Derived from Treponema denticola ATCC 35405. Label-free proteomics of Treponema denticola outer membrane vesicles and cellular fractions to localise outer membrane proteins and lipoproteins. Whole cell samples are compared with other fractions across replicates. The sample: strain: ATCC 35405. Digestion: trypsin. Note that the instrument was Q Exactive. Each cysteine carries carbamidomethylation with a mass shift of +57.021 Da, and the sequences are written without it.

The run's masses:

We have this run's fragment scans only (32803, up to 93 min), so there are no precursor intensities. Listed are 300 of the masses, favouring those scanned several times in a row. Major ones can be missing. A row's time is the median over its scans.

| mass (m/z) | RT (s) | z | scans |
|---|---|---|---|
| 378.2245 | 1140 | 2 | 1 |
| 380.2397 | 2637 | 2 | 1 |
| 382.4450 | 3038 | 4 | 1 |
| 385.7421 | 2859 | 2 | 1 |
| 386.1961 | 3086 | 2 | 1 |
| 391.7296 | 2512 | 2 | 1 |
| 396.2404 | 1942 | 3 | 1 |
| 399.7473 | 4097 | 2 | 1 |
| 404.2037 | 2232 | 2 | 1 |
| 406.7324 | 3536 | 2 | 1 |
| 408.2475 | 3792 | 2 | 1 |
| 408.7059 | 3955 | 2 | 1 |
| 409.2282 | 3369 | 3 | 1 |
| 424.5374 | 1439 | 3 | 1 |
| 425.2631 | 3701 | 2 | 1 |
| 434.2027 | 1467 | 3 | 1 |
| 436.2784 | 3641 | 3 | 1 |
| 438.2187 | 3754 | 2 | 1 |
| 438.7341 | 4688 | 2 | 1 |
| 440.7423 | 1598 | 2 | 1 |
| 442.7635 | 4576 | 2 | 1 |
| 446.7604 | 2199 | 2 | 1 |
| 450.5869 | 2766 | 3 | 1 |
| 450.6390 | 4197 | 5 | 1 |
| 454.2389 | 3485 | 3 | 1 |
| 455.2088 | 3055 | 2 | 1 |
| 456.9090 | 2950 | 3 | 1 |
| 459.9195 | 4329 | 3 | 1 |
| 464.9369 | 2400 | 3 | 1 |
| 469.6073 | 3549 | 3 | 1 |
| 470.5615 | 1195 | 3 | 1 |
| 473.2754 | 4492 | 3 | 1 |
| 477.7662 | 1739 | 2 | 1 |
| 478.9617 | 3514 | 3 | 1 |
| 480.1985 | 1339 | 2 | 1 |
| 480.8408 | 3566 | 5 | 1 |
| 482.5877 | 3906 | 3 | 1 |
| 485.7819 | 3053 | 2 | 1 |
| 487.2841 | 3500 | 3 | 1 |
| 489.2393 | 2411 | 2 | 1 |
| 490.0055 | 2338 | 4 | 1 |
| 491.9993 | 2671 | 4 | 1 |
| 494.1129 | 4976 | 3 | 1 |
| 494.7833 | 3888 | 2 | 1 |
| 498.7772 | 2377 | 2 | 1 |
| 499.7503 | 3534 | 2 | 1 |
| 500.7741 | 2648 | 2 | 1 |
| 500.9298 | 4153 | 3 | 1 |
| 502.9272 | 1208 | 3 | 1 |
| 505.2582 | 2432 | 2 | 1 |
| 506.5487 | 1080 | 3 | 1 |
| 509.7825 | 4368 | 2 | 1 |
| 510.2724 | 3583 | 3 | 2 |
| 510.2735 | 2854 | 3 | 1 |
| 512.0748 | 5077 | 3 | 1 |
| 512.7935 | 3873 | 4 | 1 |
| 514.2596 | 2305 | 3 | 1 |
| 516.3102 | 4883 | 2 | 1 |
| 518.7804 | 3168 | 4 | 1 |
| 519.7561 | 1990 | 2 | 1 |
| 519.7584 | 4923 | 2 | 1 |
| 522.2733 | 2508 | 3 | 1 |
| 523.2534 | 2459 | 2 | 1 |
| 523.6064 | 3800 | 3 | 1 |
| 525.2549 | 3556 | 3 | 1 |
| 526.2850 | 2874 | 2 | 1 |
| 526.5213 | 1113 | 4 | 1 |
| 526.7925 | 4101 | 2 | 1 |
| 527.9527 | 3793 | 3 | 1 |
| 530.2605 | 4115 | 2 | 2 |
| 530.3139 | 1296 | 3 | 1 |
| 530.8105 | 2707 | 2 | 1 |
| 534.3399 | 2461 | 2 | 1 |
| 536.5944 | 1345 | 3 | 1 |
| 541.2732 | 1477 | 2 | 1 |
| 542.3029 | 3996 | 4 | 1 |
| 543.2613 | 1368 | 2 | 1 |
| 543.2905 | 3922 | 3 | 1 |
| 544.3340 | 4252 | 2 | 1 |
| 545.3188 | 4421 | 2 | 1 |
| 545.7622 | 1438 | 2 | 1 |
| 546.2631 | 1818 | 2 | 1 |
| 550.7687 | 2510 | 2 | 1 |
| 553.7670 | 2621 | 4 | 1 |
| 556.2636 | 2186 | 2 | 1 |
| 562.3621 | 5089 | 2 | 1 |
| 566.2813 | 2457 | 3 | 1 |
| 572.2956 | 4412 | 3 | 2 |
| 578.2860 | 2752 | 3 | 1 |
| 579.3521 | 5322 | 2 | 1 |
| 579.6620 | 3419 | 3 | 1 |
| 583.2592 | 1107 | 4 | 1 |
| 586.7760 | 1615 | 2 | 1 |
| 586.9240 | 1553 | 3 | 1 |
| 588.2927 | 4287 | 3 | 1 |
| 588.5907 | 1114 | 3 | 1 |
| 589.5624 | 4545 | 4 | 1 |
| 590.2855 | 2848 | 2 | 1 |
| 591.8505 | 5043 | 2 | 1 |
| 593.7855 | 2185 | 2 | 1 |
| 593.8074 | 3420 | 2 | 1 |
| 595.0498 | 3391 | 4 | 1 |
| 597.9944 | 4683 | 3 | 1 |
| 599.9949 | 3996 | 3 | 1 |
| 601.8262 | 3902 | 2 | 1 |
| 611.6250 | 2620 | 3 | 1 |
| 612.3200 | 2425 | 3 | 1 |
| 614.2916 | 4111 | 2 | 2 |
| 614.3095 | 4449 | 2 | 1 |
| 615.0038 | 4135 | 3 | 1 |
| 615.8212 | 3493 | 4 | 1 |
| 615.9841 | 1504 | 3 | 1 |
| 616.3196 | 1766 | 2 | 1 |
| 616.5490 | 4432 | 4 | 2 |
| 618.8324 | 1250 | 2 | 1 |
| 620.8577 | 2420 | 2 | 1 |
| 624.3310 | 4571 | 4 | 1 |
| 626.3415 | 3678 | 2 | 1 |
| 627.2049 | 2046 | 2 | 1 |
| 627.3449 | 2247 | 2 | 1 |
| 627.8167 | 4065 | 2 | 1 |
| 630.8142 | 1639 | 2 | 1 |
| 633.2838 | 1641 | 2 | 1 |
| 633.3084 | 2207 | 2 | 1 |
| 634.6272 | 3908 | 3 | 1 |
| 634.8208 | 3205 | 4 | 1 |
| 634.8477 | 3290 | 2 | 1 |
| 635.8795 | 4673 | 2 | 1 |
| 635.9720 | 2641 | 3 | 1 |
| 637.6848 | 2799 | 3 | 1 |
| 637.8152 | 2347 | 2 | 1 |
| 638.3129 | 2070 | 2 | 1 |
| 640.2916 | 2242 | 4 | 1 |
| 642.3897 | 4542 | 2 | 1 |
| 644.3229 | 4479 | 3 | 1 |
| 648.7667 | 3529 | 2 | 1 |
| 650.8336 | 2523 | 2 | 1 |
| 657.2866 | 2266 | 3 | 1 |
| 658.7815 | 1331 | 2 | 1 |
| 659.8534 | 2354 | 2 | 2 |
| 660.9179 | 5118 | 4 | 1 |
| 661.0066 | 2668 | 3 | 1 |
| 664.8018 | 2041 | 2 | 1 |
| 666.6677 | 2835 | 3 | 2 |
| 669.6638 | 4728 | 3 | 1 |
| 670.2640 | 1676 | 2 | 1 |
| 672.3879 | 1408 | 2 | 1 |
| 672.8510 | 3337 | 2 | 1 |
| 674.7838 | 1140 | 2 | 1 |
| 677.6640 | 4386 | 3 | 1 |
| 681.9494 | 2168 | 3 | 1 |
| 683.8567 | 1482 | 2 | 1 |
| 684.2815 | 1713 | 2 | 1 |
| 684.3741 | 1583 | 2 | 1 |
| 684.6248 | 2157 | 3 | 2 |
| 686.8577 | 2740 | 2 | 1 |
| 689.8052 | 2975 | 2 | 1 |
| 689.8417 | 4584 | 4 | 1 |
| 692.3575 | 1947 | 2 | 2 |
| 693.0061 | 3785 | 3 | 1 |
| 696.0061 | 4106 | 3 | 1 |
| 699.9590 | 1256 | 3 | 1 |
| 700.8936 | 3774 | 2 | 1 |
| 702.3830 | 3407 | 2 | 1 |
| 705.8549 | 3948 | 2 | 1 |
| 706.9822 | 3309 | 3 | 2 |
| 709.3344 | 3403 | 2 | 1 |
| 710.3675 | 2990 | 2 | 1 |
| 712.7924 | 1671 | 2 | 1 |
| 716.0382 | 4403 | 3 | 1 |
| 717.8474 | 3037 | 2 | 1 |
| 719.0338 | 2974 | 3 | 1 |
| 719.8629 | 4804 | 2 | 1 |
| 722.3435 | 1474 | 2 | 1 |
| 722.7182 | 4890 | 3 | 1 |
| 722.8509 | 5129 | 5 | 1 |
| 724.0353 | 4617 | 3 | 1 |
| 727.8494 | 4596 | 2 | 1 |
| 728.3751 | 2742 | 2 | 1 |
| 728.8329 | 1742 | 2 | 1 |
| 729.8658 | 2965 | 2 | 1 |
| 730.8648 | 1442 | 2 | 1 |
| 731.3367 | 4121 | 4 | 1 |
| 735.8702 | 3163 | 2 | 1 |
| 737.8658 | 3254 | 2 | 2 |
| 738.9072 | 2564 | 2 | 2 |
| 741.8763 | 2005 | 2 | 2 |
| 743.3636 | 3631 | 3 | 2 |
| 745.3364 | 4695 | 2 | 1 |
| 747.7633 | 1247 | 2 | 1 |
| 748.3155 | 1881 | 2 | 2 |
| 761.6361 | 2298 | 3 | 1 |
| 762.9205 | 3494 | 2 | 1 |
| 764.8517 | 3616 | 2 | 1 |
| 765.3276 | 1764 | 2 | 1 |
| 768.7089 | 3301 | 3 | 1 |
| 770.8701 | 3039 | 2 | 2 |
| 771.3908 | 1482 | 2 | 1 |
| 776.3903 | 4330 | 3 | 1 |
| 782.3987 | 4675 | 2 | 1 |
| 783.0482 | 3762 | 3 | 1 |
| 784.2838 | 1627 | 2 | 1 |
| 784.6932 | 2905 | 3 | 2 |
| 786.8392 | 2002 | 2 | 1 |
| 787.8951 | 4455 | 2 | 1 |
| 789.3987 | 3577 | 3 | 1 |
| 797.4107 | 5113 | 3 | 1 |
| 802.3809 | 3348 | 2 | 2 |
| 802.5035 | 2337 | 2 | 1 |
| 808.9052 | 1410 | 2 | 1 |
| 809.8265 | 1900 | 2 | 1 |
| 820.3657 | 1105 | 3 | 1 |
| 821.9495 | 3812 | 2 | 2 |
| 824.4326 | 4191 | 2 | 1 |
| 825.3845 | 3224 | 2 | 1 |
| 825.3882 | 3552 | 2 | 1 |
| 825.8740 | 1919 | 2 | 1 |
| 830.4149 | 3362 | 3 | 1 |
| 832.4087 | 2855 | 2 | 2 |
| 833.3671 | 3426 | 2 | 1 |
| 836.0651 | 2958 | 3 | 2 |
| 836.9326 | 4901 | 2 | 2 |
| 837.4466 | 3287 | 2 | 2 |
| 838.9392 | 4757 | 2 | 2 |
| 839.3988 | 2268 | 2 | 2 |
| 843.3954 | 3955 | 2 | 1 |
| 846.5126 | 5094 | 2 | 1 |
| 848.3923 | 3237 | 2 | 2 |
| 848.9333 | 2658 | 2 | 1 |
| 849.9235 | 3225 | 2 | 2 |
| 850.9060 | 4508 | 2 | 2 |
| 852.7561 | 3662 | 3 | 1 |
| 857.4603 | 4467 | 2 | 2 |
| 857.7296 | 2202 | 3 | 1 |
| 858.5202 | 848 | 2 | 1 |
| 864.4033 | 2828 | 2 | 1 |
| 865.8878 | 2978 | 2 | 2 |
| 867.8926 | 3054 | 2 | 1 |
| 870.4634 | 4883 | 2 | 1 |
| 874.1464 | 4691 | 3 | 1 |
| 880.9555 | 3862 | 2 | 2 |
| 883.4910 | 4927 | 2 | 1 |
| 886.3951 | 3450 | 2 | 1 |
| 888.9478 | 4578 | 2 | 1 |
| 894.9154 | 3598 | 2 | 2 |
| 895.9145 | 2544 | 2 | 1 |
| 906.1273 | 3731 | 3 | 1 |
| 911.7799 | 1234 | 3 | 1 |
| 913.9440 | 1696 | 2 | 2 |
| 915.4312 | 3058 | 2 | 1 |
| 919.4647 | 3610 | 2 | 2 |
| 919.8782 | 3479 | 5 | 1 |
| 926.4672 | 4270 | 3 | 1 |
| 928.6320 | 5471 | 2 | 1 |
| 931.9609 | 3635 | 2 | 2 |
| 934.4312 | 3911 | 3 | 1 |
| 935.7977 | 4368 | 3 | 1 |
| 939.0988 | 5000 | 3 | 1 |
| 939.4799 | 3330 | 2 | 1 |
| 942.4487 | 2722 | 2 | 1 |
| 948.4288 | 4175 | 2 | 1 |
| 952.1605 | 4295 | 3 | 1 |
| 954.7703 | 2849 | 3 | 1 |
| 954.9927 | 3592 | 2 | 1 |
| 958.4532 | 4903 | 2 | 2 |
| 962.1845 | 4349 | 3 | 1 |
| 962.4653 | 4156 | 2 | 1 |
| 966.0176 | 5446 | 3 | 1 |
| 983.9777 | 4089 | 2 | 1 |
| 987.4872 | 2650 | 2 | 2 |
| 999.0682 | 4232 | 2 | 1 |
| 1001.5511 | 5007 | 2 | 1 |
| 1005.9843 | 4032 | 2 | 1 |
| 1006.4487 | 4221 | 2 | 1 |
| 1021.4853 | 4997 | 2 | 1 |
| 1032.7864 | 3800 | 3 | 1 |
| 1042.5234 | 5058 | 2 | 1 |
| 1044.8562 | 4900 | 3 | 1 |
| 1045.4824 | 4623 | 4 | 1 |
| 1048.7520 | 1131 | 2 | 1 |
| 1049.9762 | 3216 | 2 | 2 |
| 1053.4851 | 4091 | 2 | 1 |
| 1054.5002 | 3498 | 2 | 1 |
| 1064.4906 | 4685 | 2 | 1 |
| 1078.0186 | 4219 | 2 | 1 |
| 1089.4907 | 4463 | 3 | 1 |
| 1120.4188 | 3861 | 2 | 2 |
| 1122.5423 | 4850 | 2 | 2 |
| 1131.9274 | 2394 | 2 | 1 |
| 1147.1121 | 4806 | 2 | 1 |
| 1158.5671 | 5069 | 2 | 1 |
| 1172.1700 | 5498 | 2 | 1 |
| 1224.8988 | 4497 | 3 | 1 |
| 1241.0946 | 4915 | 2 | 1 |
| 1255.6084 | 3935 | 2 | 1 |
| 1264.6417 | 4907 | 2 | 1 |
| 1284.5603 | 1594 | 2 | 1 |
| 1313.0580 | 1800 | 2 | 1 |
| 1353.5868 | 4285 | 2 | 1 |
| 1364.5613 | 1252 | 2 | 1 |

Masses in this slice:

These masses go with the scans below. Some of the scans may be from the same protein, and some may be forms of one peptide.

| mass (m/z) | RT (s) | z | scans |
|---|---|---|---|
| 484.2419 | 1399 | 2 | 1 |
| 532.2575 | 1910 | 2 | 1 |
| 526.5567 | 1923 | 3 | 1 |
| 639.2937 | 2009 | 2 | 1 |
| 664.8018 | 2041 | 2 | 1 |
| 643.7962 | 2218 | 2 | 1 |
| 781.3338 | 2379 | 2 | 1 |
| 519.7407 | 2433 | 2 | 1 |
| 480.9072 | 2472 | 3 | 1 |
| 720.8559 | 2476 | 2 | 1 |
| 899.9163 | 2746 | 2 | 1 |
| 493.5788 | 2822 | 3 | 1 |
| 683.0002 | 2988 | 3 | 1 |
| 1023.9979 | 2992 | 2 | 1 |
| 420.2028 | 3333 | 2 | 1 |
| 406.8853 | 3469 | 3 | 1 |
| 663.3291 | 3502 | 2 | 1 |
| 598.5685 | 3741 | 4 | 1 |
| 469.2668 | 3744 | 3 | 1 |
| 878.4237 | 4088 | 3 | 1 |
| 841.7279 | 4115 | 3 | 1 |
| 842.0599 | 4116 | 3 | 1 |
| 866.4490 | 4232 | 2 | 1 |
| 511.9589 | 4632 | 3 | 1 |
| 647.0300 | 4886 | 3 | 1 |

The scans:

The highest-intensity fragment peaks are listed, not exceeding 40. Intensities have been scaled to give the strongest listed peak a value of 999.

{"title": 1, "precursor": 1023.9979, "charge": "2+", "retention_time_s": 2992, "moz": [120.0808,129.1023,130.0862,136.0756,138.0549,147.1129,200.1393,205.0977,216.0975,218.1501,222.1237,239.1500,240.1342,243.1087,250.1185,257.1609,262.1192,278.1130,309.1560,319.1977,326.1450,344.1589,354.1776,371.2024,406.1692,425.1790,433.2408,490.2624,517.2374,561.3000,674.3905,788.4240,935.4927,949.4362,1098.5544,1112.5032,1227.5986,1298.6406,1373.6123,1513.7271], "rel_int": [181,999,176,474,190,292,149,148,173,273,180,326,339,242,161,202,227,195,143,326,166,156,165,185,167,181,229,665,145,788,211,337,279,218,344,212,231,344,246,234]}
What each peak is:
* 120.0808 = Imm-F
* 129.1023 = y1-H2O
* 130.0862 = y1-NH3
* 136.0756 = Imm-Y
* 147.1129 = y1
* 200.1393 = y2-H2O
* 216.0975 = internal SQ
* 218.1501 = y2
* 239.1500 = b2-H2O
* 240.1342 = b2-NH3
* 243.1087 = internal QN
* 250.1185 = internal NY-CO
* 257.1609 = b2
* 262.1192 = internal FN
* 278.1130 = internal NY
* 319.1977 = y3
* 344.1589 = internal AGNT
* 354.1776 = b3-NH3
* 371.2024 = b3
* 406.1692 = internal QNY
* 425.1790 = internal YFN
* 433.2408 = y4
* 490.2624 = y5
* 517.2374 = b4-NH3
* 561.3000 = y6
* 674.3905 = y7
* 788.4240 = y8
* 935.4927 = y9
* 949.4362 = b8
* 1098.5544 = y10
* 1112.5032 = b9
* 1227.5986 = y11
* 1298.6406 = y12
* 1373.6123 = b11
* 1513.7271 = y14
Best match: KQNYSQAEYFNIAGNTAK (very strong, 99%)
From: TPR domain protein (TDE_0430, Q73QL3)

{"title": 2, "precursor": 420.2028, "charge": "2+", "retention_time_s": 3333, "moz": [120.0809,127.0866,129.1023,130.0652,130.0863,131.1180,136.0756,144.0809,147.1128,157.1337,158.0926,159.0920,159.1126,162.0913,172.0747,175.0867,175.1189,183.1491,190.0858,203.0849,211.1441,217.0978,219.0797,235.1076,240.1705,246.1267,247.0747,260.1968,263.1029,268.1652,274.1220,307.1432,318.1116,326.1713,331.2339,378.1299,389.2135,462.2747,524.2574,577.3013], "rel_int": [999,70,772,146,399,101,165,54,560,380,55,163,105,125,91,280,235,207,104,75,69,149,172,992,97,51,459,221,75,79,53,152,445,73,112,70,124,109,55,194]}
What each peak is:
* 120.0809 = Imm-F
* 129.1023 = y1-H2O
* 130.0863 = y1-NH3
* 147.1128 = y1
* 203.0849 = internal MA
* 219.0797 = internal DM-CO
* 235.1076 = a2
* 247.0747 = internal DM
* 260.1968 = y2
* 263.1029 = b2
* 318.1116 = internal DMA
* 331.2339 = y3
* 378.1299 = b3
* 462.2747 = y4
* 577.3013 = y5
Best match: DFDMAIK (very strong, 99%)
From: TPR domain protein (TDE_0430, Q73QL3)

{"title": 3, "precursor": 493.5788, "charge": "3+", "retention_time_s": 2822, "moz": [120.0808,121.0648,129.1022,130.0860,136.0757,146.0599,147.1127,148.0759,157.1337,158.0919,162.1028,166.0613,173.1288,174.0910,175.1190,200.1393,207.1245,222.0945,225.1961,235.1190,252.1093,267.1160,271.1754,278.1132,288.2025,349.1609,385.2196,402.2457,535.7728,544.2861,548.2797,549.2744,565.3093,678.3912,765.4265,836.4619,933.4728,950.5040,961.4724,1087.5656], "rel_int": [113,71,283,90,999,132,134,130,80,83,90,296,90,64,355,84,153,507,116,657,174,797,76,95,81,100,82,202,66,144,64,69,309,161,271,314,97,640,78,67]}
What each peak is:
* 136.0757 = Imm-Y
* 158.0919 = y1-NH3
* 175.1190 = y1
* 207.1245 = internal PH-CO
* 235.1190 = internal PH
* 252.1093 = internal HN
* 267.1160 = a2
* 271.1754 = y2-NH3
* 278.1132 = internal YN
* 288.2025 = y2
* 349.1609 = internal PHN
* 385.2196 = y3-NH3
* 402.2457 = y3
* 535.7728 = y9-NH3++
* 544.2861 = y9++
* 548.2797 = y4-NH3
* 565.3093 = y4
* 678.3912 = y5
* 765.4265 = y6
* 836.4619 = y7
* 933.4728 = y8-NH3
* 950.5040 = y8
* 1087.5656 = y9
Best match: MYPHNASLYNIR (very strong, 99%)
From: TPR domain protein (TDE_0430, Q73QL3)

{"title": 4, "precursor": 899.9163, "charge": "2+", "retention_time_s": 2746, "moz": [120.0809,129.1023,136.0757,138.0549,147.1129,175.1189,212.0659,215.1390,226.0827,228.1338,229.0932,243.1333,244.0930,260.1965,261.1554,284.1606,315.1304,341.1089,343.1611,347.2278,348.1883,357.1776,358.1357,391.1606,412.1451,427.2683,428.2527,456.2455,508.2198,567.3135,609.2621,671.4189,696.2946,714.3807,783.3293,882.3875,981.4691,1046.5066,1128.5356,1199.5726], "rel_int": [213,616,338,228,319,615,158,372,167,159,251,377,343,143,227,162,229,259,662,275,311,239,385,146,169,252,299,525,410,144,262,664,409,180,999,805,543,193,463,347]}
What each peak is:
* 120.0809 = Imm-F
* 129.1023 = y1-H2O
* 147.1129 = y1
* 215.1390 = a2
* 226.0827 = internal EN-H2O
* 229.0932 = internal NN
* 243.1333 = b2
* 244.0930 = internal EN
* 261.1554 = y2
* 315.1304 = internal NEA
* 348.1883 = y3
* 357.1776 = b3
* 358.1357 = internal ENN
* 508.2198 = y4
* 609.2621 = y5
* 696.2946 = y6
* 783.3293 = y7
* 882.3875 = y8
* 981.4691 = y9
* 1128.5356 = y10
* 1199.5726 = y11
Best match: IENNEAFVVSSTCSNK (very strong, 99%)
From: Uncharacterized protein (TDE_0959, Q73P40)

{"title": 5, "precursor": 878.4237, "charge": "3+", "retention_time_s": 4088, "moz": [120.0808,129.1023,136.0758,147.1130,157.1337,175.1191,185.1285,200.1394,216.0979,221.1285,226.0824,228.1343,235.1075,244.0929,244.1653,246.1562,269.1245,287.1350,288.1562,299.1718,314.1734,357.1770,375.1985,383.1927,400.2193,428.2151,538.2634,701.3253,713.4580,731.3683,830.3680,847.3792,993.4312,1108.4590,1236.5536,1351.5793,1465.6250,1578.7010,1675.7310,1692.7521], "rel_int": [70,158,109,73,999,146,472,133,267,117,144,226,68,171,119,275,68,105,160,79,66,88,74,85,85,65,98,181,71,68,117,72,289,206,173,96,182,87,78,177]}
What each peak is:
* 136.0758 = Imm-Y
* 157.1337 = a2
* 175.1191 = y1
* 185.1285 = b2
* 200.1394 = internal NL-CO
* 216.0979 = internal NT
* 226.0824 = internal EN-H2O
* 228.1343 = internal NL
* 244.0929 = internal EN
* 246.1562 = y2
* 269.1245 = internal NTA-H2O
* 287.1350 = internal NTA
* 299.1718 = internal AIN
* 314.1734 = b3
* 357.1770 = internal IEN
* 375.1985 = y3
* 400.2193 = a4
* 428.2151 = b4
* 538.2634 = y4
* 701.3253 = y5
* 830.3680 = y6
* 993.4312 = y7
* 1108.4590 = y8
* 1236.5536 = y9
* 1351.5793 = y10
* 1465.6250 = y11
* 1578.7010 = y12
* 1675.7310 = y13-NH3
* 1692.7521 = y13
Best match: AIENLNTAINLNDKDYEYYEAR with an M+1 precursor (very strong, 98%)
From: TPR domain protein (TDE_0430, Q73QL3)

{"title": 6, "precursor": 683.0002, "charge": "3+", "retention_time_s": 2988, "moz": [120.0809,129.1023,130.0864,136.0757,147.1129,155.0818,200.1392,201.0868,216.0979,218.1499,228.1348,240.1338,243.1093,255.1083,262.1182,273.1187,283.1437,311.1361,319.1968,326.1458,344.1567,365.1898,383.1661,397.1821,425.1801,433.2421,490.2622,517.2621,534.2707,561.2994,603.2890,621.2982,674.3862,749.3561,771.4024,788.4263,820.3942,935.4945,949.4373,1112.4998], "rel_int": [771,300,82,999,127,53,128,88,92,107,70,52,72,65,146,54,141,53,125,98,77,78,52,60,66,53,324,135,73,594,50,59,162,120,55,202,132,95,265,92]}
The same neutral mass as scan 1, at another charge and at about the same time. Shared peaks include scan 1's y2, y3, y4, y5, y6, y7, y8 and y9.
What each peak is:
* 120.0809 = b2-H2O++
* 129.1023 = y1-H2O
* 130.0864 = y1-NH3
* 136.0757 = Imm-Y
* 147.1129 = y1
* 200.1392 = y2-H2O
* 201.0868 = internal AE
* 216.0979 = internal SQ
* 218.1499 = y2
* 228.1348 = internal NI
* 240.1338 = b2-NH3
* 243.1093 = internal QN
* 255.1083 = internal GNT-H2O
* 262.1182 = internal FN
* 273.1187 = internal GNT
* 319.1968 = y3
* 344.1567 = internal AGNT
* 425.1801 = internal YFN
* 433.2421 = y4
* 490.2622 = y5
* 534.2707 = b4
* 561.2994 = y6
* 603.2890 = b5-H2O
* 621.2982 = b5
* 674.3862 = y7
* 749.3561 = b6
* 771.4024 = y8-NH3
* 788.4263 = y8
* 820.3942 = b7
* 935.4945 = y9
* 949.4373 = b8
* 1112.4998 = b9
Best match: KQNYSQAEYFNIAGNTAK (very strong, 99%)
From: TPR domain protein (TDE_0430, Q73QL3)

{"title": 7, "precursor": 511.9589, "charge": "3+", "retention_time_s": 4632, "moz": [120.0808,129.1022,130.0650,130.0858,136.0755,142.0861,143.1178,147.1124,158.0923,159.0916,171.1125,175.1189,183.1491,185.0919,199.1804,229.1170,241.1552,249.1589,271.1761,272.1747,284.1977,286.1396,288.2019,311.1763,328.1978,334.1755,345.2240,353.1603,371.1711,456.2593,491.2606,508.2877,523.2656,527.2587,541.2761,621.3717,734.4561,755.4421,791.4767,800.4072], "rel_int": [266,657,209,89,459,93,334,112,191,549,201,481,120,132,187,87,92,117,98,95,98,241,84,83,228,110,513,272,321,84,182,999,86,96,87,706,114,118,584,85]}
What each peak is:
* 136.0755 = Imm-Y
* 143.1178 = internal IG-CO
* 158.0923 = y1-NH3
* 159.0916 = Imm-W
* 171.1125 = internal IG
* 175.1189 = y1
* 185.0919 = internal PS
* 271.1761 = y2-NH3
* 284.1977 = internal IGI
* 288.2019 = y2
* 328.1978 = y3-NH3
* 334.1755 = internal LYG
* 345.2240 = y3
* 353.1603 = internal PSW-H2O
* 371.1711 = internal PSW
* 491.2606 = y4-NH3
* 508.2877 = y4
* 541.2761 = internal PSWIG
* 621.3717 = y5
* 734.4561 = y6
* 791.4767 = y7
* 800.4072 = b7
Best match: MKPSWIGILYGIR (very strong, 98%)
From: TPR domain protein (TDE_0430, Q73QL3)

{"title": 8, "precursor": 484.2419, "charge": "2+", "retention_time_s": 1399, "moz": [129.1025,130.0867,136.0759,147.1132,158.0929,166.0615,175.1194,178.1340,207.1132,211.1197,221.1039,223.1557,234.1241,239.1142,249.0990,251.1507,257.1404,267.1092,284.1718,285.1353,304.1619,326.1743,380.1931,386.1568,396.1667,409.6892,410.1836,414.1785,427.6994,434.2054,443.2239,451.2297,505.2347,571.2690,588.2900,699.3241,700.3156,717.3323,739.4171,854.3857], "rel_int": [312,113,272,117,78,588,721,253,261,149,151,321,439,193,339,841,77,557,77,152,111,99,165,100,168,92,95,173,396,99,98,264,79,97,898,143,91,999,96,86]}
What each peak is:
* 158.0929 = y1-NH3
* 175.1194 = y1
* 223.1557 = a2
* 239.1142 = internal HE-CO
* 249.0990 = internal HE-H2O
* 251.1507 = b2
* 257.1404 = internal HF-CO
* 267.1092 = internal HE
* 285.1353 = internal HF
* 304.1619 = y2
* 380.1931 = b3
* 396.1667 = internal EHF-H2O
* 414.1785 = internal EHF
* 427.6994 = y6++
* 434.2054 = y3-NH3
* 451.2297 = y3
* 571.2690 = y4-NH3
* 588.2900 = y4
* 699.3241 = y5-H2O
* 717.3323 = y5
* 854.3857 = y6
Best match: LHEHFER (very strong, 99%)
From: TPR domain protein (TDE_0430, Q73QL3)

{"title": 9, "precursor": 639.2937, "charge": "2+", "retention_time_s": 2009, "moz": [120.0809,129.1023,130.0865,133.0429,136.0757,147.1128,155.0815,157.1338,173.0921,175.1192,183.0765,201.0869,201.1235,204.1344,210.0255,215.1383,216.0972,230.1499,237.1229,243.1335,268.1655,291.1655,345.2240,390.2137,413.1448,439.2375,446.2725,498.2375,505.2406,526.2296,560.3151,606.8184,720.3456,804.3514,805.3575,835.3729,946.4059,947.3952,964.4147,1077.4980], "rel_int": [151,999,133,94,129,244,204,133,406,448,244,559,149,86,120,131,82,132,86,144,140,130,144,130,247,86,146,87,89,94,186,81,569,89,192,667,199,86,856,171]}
What each peak is:
* 133.0429 = Imm-C(cam)
* 173.0921 = a2
* 175.1192 = y1
* 183.0765 = b2-H2O
* 201.0869 = b2
* 215.1383 = internal IE-CO
* 216.0972 = internal NT
* 243.1335 = internal IE
* 345.2240 = y3
* 446.2725 = y4
* 560.3151 = y5
* 720.3456 = y6
* 835.3729 = y7
* 946.4059 = y8-H2O
* 947.3952 = y8-NH3
* 964.4147 = y8
* 1077.4980 = y9
Best match: EAIEDCNTGIR (very strong, 99%)
From: TPR domain protein (TDE_0430, Q73QL3)

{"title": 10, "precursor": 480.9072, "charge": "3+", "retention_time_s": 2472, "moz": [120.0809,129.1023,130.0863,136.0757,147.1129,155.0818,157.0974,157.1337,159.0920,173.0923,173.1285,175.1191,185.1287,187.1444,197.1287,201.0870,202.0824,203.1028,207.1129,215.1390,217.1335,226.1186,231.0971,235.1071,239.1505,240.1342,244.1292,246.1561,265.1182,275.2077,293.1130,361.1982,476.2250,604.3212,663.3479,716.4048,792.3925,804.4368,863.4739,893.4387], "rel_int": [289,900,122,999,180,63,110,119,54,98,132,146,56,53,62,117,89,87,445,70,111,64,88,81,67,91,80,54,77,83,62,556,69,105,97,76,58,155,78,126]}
What each peak is:
* 129.1023 = y1-H2O
* 130.0863 = y1-NH3
* 136.0757 = Imm-Y
* 147.1129 = y1
* 207.1129 = a2
* 235.1071 = b2
* 275.2077 = y2
* 663.3479 = y5
* 792.3925 = y6
* 893.4387 = y7
Best match: AYEALTEMEQKK (very strong, 99%)
From: TPR domain protein (TDE_0430, Q73QL3)

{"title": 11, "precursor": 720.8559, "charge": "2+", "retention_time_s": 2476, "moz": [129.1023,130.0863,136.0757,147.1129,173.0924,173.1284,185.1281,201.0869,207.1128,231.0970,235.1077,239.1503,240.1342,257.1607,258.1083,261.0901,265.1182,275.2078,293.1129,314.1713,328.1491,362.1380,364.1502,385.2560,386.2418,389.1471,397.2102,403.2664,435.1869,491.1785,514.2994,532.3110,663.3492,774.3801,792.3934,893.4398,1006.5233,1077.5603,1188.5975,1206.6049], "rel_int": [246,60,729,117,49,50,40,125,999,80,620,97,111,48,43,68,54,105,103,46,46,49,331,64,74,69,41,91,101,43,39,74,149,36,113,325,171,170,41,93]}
The same neutral mass as scan 10, in a different charge state and at about the same time. The peaks in common include that scan's b2, y1, y2, y5, y6 and y7.
What each peak is:
* 129.1023 = y1-H2O
* 130.0863 = y1-NH3
* 136.0757 = Imm-Y
* 147.1129 = y1
* 173.0924 = internal EA-CO
* 185.1281 = internal AL
* 201.0869 = internal EA
* 207.1128 = a2
* 231.0970 = internal TE
* 235.1077 = b2
* 257.1607 = internal QK
* 258.1083 = internal EQ
* 261.0901 = internal EM
* 265.1182 = internal YE-CO
* 275.2078 = y2
* 293.1129 = internal YE
* 314.1713 = internal EAL
* 362.1380 = internal TEM
* 364.1502 = b3
* 385.2560 = y3-H2O
* 386.2418 = y3-NH3
* 389.1471 = internal MEQ
* 403.2664 = y3
* 435.1869 = b4
* 491.1785 = internal TEME
* 514.2994 = y4-H2O
* 532.3110 = y4
* 663.3492 = y5
* 774.3801 = y6-H2O
* 792.3934 = y6
* 893.4398 = y7
* 1006.5233 = y8
* 1077.5603 = y9
* 1188.5975 = y10-H2O
* 1206.6049 = y10
Best match: AYEALTEMEQKK (very strong, 99%)
From: TPR domain protein (TDE_0430, Q73QL3)

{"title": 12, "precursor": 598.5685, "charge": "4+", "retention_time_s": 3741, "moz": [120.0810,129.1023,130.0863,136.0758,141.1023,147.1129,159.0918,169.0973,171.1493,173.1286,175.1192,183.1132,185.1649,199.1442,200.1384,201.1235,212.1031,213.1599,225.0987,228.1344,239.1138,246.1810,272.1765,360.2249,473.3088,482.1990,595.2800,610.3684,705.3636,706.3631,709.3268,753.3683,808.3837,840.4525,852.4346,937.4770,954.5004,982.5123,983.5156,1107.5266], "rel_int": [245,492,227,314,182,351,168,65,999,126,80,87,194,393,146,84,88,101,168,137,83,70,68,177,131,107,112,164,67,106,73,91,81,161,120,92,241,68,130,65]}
What each peak is:
* 129.1023 = y1-H2O
* 130.0863 = y1-NH3
* 147.1129 = y1
* 159.0918 = Imm-W
* 171.1493 = a2
* 173.1286 = internal SI-CO
* 183.1132 = internal SI-H2O
* 185.1649 = internal VL-CO
* 199.1442 = b2
* 200.1384 = internal IN-CO
* 201.1235 = internal SI
* 213.1599 = internal VL
* 225.0987 = internal SH
* 228.1344 = internal IN
* 239.1138 = internal HT
* 246.1810 = y2
* 360.2249 = y3
* 473.3088 = y4
* 482.1990 = internal NTEH
* 610.3684 = y5
* 840.4525 = y7
* 937.4770 = y8-NH3
* 954.5004 = y8
Best match: VVLWSHTAGVADSINTEHINVK with an M+1 precursor (strong, 90%)
From: Glycerol-3-phosphate dehydrogenase [NAD(P)+] (gpsA, P61748)

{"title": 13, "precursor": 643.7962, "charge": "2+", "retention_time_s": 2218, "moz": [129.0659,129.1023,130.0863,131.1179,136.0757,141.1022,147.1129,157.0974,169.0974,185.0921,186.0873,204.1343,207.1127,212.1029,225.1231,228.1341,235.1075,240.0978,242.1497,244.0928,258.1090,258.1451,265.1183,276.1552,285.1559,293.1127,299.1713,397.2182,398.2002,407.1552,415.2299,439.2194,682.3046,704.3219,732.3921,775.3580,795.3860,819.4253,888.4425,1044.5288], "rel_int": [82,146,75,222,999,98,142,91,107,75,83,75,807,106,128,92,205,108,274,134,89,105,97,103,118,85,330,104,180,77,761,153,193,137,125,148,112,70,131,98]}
What each peak is:
* 129.1023 = y1-H2O
* 130.0863 = y1-NH3
* 136.0757 = Imm-Y
* 147.1129 = y1
* 207.1127 = a2
* 228.1341 = internal IN
* 235.1075 = b2
* 240.0978 = internal EQ-H2O
* 244.0928 = internal NE
* 258.1090 = internal EQ
* 258.1451 = y2-H2O
* 265.1183 = internal YE-CO
* 276.1552 = y2
* 293.1127 = internal YE
* 398.2002 = y6++
* 407.1552 = internal NEY
* 439.2194 = y3
* 682.3046 = y5
* 795.3860 = y6
Best match: AYEQINEYEK (very strong, 99%)
From: TPR domain protein (TDE_0430, Q73QL3)
Another precursor seems to contribute: IQGVLASSDPNGK [z=2] - y2 204.1343, b2 242.1497, b3 299.1713, y4 415.2299, y7 704.3219, y8 775.3580, y9 888.4425, y11 1044.5288

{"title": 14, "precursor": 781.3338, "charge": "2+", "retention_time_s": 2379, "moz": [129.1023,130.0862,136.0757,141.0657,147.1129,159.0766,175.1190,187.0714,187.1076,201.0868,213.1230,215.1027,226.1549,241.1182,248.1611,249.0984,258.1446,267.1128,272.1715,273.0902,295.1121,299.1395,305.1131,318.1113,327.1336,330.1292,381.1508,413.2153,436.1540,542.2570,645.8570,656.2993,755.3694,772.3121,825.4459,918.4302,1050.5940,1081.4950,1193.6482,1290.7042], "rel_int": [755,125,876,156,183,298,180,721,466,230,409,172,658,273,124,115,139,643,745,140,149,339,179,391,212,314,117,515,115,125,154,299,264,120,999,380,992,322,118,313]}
What each peak is:
* 129.1023 = y1-H2O
* 130.0862 = y1-NH3
* 136.0757 = Imm-Y
* 147.1129 = y1
* 159.0766 = a2
* 187.0714 = b2
* 258.1446 = y2-H2O
* 318.1113 = b3
* 381.1508 = internal NEH
* 413.2153 = y3
* 542.2570 = y4
* 656.2993 = y5
* 755.3694 = y6
* 918.4302 = y7
* 1081.4950 = y8
Best match: GEMYYYVNEHEK (very strong, 99%)
From: TPR domain protein (TDE_0430, Q73QL3)

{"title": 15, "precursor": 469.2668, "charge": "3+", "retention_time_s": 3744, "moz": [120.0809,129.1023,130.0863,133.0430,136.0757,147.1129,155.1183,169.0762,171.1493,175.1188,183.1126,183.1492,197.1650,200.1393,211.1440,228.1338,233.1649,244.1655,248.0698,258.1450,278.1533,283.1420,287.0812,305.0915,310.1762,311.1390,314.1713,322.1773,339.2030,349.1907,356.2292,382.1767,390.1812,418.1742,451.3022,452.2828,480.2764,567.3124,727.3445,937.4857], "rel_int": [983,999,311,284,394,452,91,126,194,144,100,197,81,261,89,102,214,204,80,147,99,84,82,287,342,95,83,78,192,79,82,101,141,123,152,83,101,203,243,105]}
What each peak is:
* 129.1023 = y1-H2O
* 130.0863 = y1-NH3
* 133.0430 = Imm-C(cam)
* 136.0757 = Imm-Y
* 147.1129 = y1
* 200.1393 = a2
* 228.1338 = b2
* 258.1450 = internal SGL
* 287.0812 = internal CSG-H2O
* 305.0915 = internal CSG
* 310.1762 = y2
* 339.2030 = b3-NH3
* 356.2292 = b3
* 418.1742 = internal ICSG
* 451.3022 = b4-H2O
* 452.2828 = b4-NH3
* 480.2764 = y4
* 567.3124 = y5
* 727.3445 = y6
* 937.4857 = y8
Best match: NLKLPICSGLYK (very strong, 99%)
From: Glycerol-3-phosphate dehydrogenase [NAD(P)+] (gpsA, P61748)

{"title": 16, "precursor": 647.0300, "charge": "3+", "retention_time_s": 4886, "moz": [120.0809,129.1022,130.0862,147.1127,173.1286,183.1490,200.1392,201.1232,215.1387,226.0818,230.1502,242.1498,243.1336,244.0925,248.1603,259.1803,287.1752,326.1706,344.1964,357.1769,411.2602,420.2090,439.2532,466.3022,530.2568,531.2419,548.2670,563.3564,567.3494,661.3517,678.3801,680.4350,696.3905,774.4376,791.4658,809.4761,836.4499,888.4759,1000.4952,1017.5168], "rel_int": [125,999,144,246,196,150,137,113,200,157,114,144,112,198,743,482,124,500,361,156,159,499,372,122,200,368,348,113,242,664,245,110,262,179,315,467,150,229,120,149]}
What each peak is:
* 129.1022 = y1-H2O
* 130.0862 = y1-NH3
* 147.1127 = y1
* 215.1387 = a2
* 226.0818 = internal EN-H2O
* 230.1502 = y2-H2O
* 242.1498 = internal LQ
* 243.1336 = b2
* 244.0925 = internal EN
* 248.1603 = y2
* 326.1706 = internal PLD
* 357.1769 = internal IEN
* 420.2090 = y4
* 439.2532 = internal PLDL
* 530.2568 = y5-H2O
* 531.2419 = y5-NH3
* 548.2670 = y5
* 563.3564 = b5-H2O
* 661.3517 = y6
* 678.3801 = b6-H2O
* 696.3905 = b6
* 774.4376 = y7
* 791.4658 = b7-H2O
* 809.4761 = b7
* 888.4759 = y8
* 1000.4952 = y9-NH3
* 1017.5168 = y9
Best match: ELKPLDLIENLLQGDTK (very strong, 99%)
From: Glycerol-3-phosphate dehydrogenase [NAD(P)+] (gpsA, P61748)

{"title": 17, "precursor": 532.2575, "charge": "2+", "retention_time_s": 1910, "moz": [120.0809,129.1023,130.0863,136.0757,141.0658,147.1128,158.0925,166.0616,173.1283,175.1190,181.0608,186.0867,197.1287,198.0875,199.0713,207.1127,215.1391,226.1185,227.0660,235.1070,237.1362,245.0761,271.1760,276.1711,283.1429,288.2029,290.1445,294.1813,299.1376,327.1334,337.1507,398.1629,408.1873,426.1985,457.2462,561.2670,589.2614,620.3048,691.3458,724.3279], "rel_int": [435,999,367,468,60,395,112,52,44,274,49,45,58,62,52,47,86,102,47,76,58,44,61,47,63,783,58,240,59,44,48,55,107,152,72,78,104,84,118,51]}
What each peak is:
* 120.0809 = Imm-F
* 129.1023 = y1-H2O
* 130.0863 = y1-NH3
* 136.0757 = Imm-Y
* 147.1128 = y1
* 207.1127 = internal AY-CO
* 227.0660 = b2-H2O
* 235.1070 = internal AY
* 245.0761 = b2
* 276.1711 = y2-H2O
* 294.1813 = y2
* 299.1376 = internal YY-CO
* 327.1334 = internal YY
* 426.1985 = b4-H2O
* 457.2462 = y3
* 589.2614 = b5-H2O
* 620.3048 = y4
* 691.3458 = y5
Best match: EDKAYYFK (very strong, 99%)
From: TPR domain protein (TDE_0430, Q73QL3)

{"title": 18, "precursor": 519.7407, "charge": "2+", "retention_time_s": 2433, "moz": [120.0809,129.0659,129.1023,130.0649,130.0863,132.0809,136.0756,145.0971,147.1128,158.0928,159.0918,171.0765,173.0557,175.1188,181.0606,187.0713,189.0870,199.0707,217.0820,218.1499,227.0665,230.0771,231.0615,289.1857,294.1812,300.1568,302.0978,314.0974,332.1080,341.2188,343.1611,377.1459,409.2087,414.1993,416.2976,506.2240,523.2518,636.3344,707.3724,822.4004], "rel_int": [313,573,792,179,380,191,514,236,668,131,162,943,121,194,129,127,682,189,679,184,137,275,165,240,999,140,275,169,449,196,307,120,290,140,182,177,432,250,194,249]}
What each peak is:
* 120.0809 = Imm-F
* 129.1023 = y1-H2O
* 130.0863 = y1-NH3
* 147.1128 = y1
* 187.0713 = internal DA
* 189.0870 = a2
* 199.0707 = b2-H2O
* 217.0820 = b2
* 230.0771 = internal ND
* 231.0615 = internal DD
* 294.1812 = y2
* 300.1568 = internal DAI
* 302.0978 = internal DDA
* 314.0974 = b3-H2O
* 332.1080 = b3
* 343.1611 = internal IND
* 377.1459 = internal NDF
* 409.2087 = y3
* 414.1993 = internal DAIN
* 506.2240 = y4-NH3
* 523.2518 = y4
* 636.3344 = y5
* 707.3724 = y6
* 822.4004 = y7
Best match: TDDAINDFK (very strong, 99%)
From: TPR domain protein (TDE_0430, Q73QL3)

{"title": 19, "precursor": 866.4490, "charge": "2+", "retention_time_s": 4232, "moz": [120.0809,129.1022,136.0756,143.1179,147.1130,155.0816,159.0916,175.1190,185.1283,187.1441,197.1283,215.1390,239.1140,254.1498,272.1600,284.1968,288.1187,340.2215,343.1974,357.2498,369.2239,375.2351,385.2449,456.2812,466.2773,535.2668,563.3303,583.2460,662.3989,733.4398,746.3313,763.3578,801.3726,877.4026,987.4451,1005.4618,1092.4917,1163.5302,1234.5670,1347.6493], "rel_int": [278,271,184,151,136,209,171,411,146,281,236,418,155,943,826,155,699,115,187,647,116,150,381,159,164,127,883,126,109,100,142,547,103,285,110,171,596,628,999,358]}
What each peak is:
* 175.1190 = y1
* 185.1283 = internal IA
* 187.1441 = a2
* 197.1283 = b2-H2O
* 215.1390 = b2
* 254.1498 = b3-H2O
* 272.1600 = b3
* 284.1968 = internal GLI
* 343.1974 = internal IAAS
* 357.2498 = a4
* 375.2351 = y3
* 385.2449 = b4
* 535.2668 = y4
* 746.3313 = y6-NH3
* 763.3578 = y6
* 877.4026 = y7
* 987.4451 = y8-H2O
* 1005.4618 = y8
* 1092.4917 = y9
* 1163.5302 = y10
* 1234.5670 = y11
* 1347.6493 = y12
Best match: LTGLIAASQNPMCSIR (very strong, 99%)
From: Glycerol-3-phosphate dehydrogenase [NAD(P)+] (gpsA, P61748)

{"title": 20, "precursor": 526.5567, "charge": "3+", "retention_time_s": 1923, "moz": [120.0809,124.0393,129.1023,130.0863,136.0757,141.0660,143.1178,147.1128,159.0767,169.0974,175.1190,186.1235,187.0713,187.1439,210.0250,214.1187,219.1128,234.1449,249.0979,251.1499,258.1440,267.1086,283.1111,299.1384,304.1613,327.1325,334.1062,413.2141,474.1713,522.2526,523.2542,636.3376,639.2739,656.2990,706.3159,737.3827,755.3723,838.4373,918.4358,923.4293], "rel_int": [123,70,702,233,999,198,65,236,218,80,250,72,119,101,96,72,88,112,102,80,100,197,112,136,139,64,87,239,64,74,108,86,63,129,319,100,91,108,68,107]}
Against scan 14, this peptide measures about 16.00 Da heavier. The peaks in common include that scan's b2, y1, y3, y5, y6 and y7. Moved by the same mass: scan 14's b3 to 334.1062.
What each peak is:
* 129.1023 = y1-H2O
* 130.0863 = y1-NH3
* 136.0757 = Imm-Y
* 147.1128 = y1
* 159.0767 = a2
* 186.1235 = internal VN-CO
* 187.0713 = b2
* 214.1187 = internal VN
* 249.0979 = internal EH-H2O
* 258.1440 = y2-H2O
* 267.1086 = internal EH
* 299.1384 = internal YY-CO
* 327.1325 = internal YY
* 334.1062 = b3
* 413.2141 = y3
* 474.1713 = internal M(+15.99)YY
* 639.2739 = y5-NH3
* 656.2990 = y5
* 755.3723 = y6
* 918.4358 = y7
Best match: GEM(+15.99)YYYVNEHEK (very strong, 99%)
From: TPR domain protein (TDE_0430, Q73QL3)

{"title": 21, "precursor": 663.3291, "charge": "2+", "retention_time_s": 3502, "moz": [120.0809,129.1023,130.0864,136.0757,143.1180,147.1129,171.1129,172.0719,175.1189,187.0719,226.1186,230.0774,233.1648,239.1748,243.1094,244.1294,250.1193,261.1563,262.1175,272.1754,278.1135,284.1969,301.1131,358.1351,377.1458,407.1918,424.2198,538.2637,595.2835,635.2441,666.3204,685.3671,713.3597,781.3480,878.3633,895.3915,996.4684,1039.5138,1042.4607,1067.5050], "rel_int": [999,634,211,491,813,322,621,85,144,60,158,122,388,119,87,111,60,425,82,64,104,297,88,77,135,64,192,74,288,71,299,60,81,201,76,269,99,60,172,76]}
What each peak is:
* 120.0809 = Imm-F
* 129.1023 = y1-H2O
* 130.0864 = y1-NH3
* 136.0757 = Imm-Y
* 143.1180 = a2
* 147.1129 = y1
* 171.1129 = b2
* 172.0719 = internal GN
* 187.0719 = internal DA
* 230.0774 = internal ND
* 243.1094 = internal AGN
* 244.1294 = y2-NH3
* 250.1193 = internal NY-CO
* 261.1563 = y2
* 262.1175 = internal FN
* 278.1135 = internal NY
* 284.1969 = b3
* 301.1131 = internal NDA
* 358.1351 = internal NDAG
* 377.1458 = internal FND
* 407.1918 = y3-NH3
* 424.2198 = y3
* 538.2637 = y4
* 595.2835 = y5
* 666.3204 = y6
* 713.3597 = b7-H2O
* 781.3480 = y7
* 878.3633 = y8-NH3
* 895.3915 = y8
* 1042.4607 = y9
Best match: GLLFNDAGNYNK (very strong, 99%)
From: TPR domain protein (TDE_0430, Q73QL3)

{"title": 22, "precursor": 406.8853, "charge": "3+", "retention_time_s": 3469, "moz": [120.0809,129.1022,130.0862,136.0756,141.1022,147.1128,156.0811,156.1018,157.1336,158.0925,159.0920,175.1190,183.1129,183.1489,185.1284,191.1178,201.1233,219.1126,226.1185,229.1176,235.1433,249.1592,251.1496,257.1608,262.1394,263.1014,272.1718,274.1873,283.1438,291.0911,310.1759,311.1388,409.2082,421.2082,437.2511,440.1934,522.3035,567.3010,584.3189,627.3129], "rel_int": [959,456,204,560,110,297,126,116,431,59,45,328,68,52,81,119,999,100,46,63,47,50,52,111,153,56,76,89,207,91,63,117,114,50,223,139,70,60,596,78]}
What each peak is:
* 120.0809 = Imm-F
* 129.1022 = y1-H2O
* 130.0862 = y1-NH3
* 136.0756 = Imm-Y
* 147.1128 = y1
* 249.1592 = a2
* 310.1759 = y2
* 421.2082 = y3-H2O
Best match: IYFDLKEYK (weak, 50%)
From: TPR domain protein (TDE_0430, Q73QL3), if the peptide is right

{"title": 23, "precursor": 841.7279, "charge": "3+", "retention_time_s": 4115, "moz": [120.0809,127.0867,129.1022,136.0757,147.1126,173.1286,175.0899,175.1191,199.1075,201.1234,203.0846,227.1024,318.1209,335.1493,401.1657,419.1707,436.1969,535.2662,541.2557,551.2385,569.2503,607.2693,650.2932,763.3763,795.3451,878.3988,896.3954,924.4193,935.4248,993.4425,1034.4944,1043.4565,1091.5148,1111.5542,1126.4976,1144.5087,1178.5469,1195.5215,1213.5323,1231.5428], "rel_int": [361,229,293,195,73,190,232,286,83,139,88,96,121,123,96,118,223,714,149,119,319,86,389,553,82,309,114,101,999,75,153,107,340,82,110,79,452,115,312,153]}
What each peak is:
* 120.0809 = Imm-F
* 173.1286 = internal SI-CO
* 175.0899 = a2
* 175.1191 = y1
* 199.1075 = internal PE-CO
* 201.1234 = internal SI
* 203.0846 = b2
* 227.1024 = internal PE
* 318.1209 = y2-NH3
* 335.1493 = y2
* 401.1657 = internal GDLD
* 419.1707 = y3-NH3
* 436.1969 = y3
* 535.2662 = y4
* 541.2557 = a6
* 551.2385 = b6-H2O
* 569.2503 = b6
* 607.2693 = b12-H2O++
* 650.2932 = y5
* 763.3763 = y6
* 795.3451 = b8
* 878.3988 = y7
* 896.3954 = b9
* 935.4248 = y8
* 1034.4944 = y9
* 1043.4565 = b10
* 1091.5148 = y10
* 1126.4976 = b11-H2O
* 1144.5087 = b11
* 1178.5469 = y11
* 1213.5323 = b12-H2O
* 1231.5428 = b12
Best match: AMGATHPETFTSISGVGDLDVTCR with an M+1 precursor (very strong, 99%)
From: Glycerol-3-phosphate dehydrogenase [NAD(P)+] (gpsA, P61748)

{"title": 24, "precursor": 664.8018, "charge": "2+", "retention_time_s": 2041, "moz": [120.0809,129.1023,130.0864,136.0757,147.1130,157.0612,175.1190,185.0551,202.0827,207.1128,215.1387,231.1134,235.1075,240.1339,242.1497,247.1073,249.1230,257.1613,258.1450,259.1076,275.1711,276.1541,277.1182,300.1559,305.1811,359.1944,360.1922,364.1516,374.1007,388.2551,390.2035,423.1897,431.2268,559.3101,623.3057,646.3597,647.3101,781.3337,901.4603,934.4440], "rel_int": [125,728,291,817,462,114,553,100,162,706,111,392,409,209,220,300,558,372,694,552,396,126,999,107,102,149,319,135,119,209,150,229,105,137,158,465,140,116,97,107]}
Compared with scan 11, this peptide measures about 112.11 Da lighter. The peaks in common include that scan's b2, b3 and y1. Moved by the same mass: scan 11's y7 to 781.3337 (y6 here).
What each peak is:
* 129.1023 = y1-H2O
* 130.0864 = y1-NH3
* 136.0757 = Imm-Y
* 147.1130 = y1
* 207.1128 = a2
* 235.1075 = b2
* 257.1613 = y2-H2O
* 258.1450 = y2-NH3
* 275.1711 = y2
* 364.1516 = b3
* 781.3337 = y6
* 901.4603 = y8-CH4SO
Best match: AYEALTEM(+15.99)EQK (weak, 55%)
From: TPR domain protein (TDE_0430, Q73QL3), if the peptide is right

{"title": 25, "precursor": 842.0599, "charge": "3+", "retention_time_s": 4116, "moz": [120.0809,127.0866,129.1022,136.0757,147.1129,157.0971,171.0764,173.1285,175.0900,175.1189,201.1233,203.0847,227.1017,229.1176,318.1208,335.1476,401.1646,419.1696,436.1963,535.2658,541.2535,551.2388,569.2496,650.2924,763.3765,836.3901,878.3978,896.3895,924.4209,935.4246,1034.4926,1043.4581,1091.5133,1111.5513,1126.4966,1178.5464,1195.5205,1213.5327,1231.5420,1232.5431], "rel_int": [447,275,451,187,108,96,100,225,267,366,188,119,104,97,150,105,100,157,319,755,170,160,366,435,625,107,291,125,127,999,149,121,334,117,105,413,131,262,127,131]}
What each peak is:
* 120.0809 = Imm-F
* 129.1022 = internal GV-CO
* 157.0971 = internal GV
* 173.1285 = internal SI-CO
* 175.0900 = a2
* 175.1189 = y1
* 201.1233 = internal SI
* 203.0847 = b2
* 227.1017 = internal PE
* 229.1176 = internal DL
* 318.1208 = y2-NH3
* 335.1476 = y2
* 401.1646 = internal GDLD
* 419.1696 = y3-NH3
* 436.1963 = y3
* 535.2658 = y4
* 541.2535 = a6
* 551.2388 = b6-H2O
* 569.2496 = b6
* 650.2924 = y5
* 763.3765 = y6
* 878.3978 = y7
* 896.3895 = b9
* 935.4246 = y8
* 1034.4926 = y9
* 1043.4581 = b10
* 1091.5133 = y10
* 1126.4966 = b11-H2O
* 1178.5464 = y11
* 1213.5327 = b12-H2O
* 1231.5420 = b12
* 1232.5431 = b12 M+1
Best match: AMGATHPETFTSISGVGDLDVTCR with an M+2 precursor (very strong, 99%)
From: Glycerol-3-phosphate dehydrogenase [NAD(P)+] (gpsA, P61748)

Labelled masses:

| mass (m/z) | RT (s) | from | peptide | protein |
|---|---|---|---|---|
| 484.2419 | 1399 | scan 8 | LHEHFER | TPR domain protein (Q73QL3) |
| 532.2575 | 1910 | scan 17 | EDKAYYFK | TPR domain protein (Q73QL3) |
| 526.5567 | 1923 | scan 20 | GEM(+15.99)YYYVNEHEK | TPR domain protein (Q73QL3) |
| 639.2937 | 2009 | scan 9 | EAIEDCNTGIR | TPR domain protein (Q73QL3) |
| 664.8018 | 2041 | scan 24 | AYEALTEM(+15.99)EQK (uncertain) | TPR domain protein (Q73QL3), if the peptide is right |
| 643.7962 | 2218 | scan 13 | AYEQINEYEK | TPR domain protein (Q73QL3) |
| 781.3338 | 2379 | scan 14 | GEMYYYVNEHEK | TPR domain protein (Q73QL3) |
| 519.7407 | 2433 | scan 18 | TDDAINDFK | TPR domain protein (Q73QL3) |
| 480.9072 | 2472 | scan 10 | AYEALTEMEQKK | TPR domain protein (Q73QL3) |
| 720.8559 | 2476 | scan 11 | AYEALTEMEQKK | TPR domain protein (Q73QL3) |
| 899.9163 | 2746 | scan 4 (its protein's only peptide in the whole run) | IENNEAFVVSSTCSNK | Uncharacterized protein (Q73P40) (rests on one peptide) |
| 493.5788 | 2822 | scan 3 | MYPHNASLYNIR | TPR domain protein (Q73QL3) |
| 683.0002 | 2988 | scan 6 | KQNYSQAEYFNIAGNTAK | TPR domain protein (Q73QL3) |
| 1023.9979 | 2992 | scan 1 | KQNYSQAEYFNIAGNTAK | TPR domain protein (Q73QL3) |
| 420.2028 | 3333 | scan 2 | DFDMAIK | TPR domain protein (Q73QL3) |
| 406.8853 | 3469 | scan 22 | IYFDLKEYK (uncertain) | TPR domain protein (Q73QL3), if the peptide is right |
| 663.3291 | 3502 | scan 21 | GLLFNDAGNYNK | TPR domain protein (Q73QL3) |
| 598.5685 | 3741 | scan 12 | VVLWSHTAGVADSINTEHINVK with an M+1 precursor | gpsA |
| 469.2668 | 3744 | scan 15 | NLKLPICSGLYK | gpsA |
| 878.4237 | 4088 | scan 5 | AIENLNTAINLNDKDYEYYEAR with an M+1 precursor | TPR domain protein (Q73QL3) |
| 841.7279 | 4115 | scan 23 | AMGATHPETFTSISGVGDLDVTCR with an M+1 precursor | gpsA |
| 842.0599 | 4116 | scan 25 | AMGATHPETFTSISGVGDLDVTCR with an M+2 precursor | gpsA |
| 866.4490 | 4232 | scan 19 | LTGLIAASQNPMCSIR | gpsA |
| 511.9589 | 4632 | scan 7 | MKPSWIGILYGIR | TPR domain protein (Q73QL3) |
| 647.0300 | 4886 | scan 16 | ELKPLDLIENLLQGDTK | gpsA |

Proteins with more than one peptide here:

- Scans 1, 2, 3, 5, 6, 7, 8, 9, 10, 11, 13, 14, 17, 18, 20 and 21: 13 peptides of TPR domain protein (TDE_0430, Q73QL3). These scans cover residues 34-51, 81-92, 107-148, 151-160, 185-200, 239-251, 263-285, 301-307 and 327-338 of its 338 residues. Scans 22 and 24 may belong here too.
- Scans 12, 15, 16, 19, 23 and 25: 5 peptides of Glycerol-3-phosphate dehydrogenase [NAD(P)+] (gpsA, P61748). These scans cover residues 28-49, 161-176, 246-269, 325-336 and 341-357 of its 357 residues.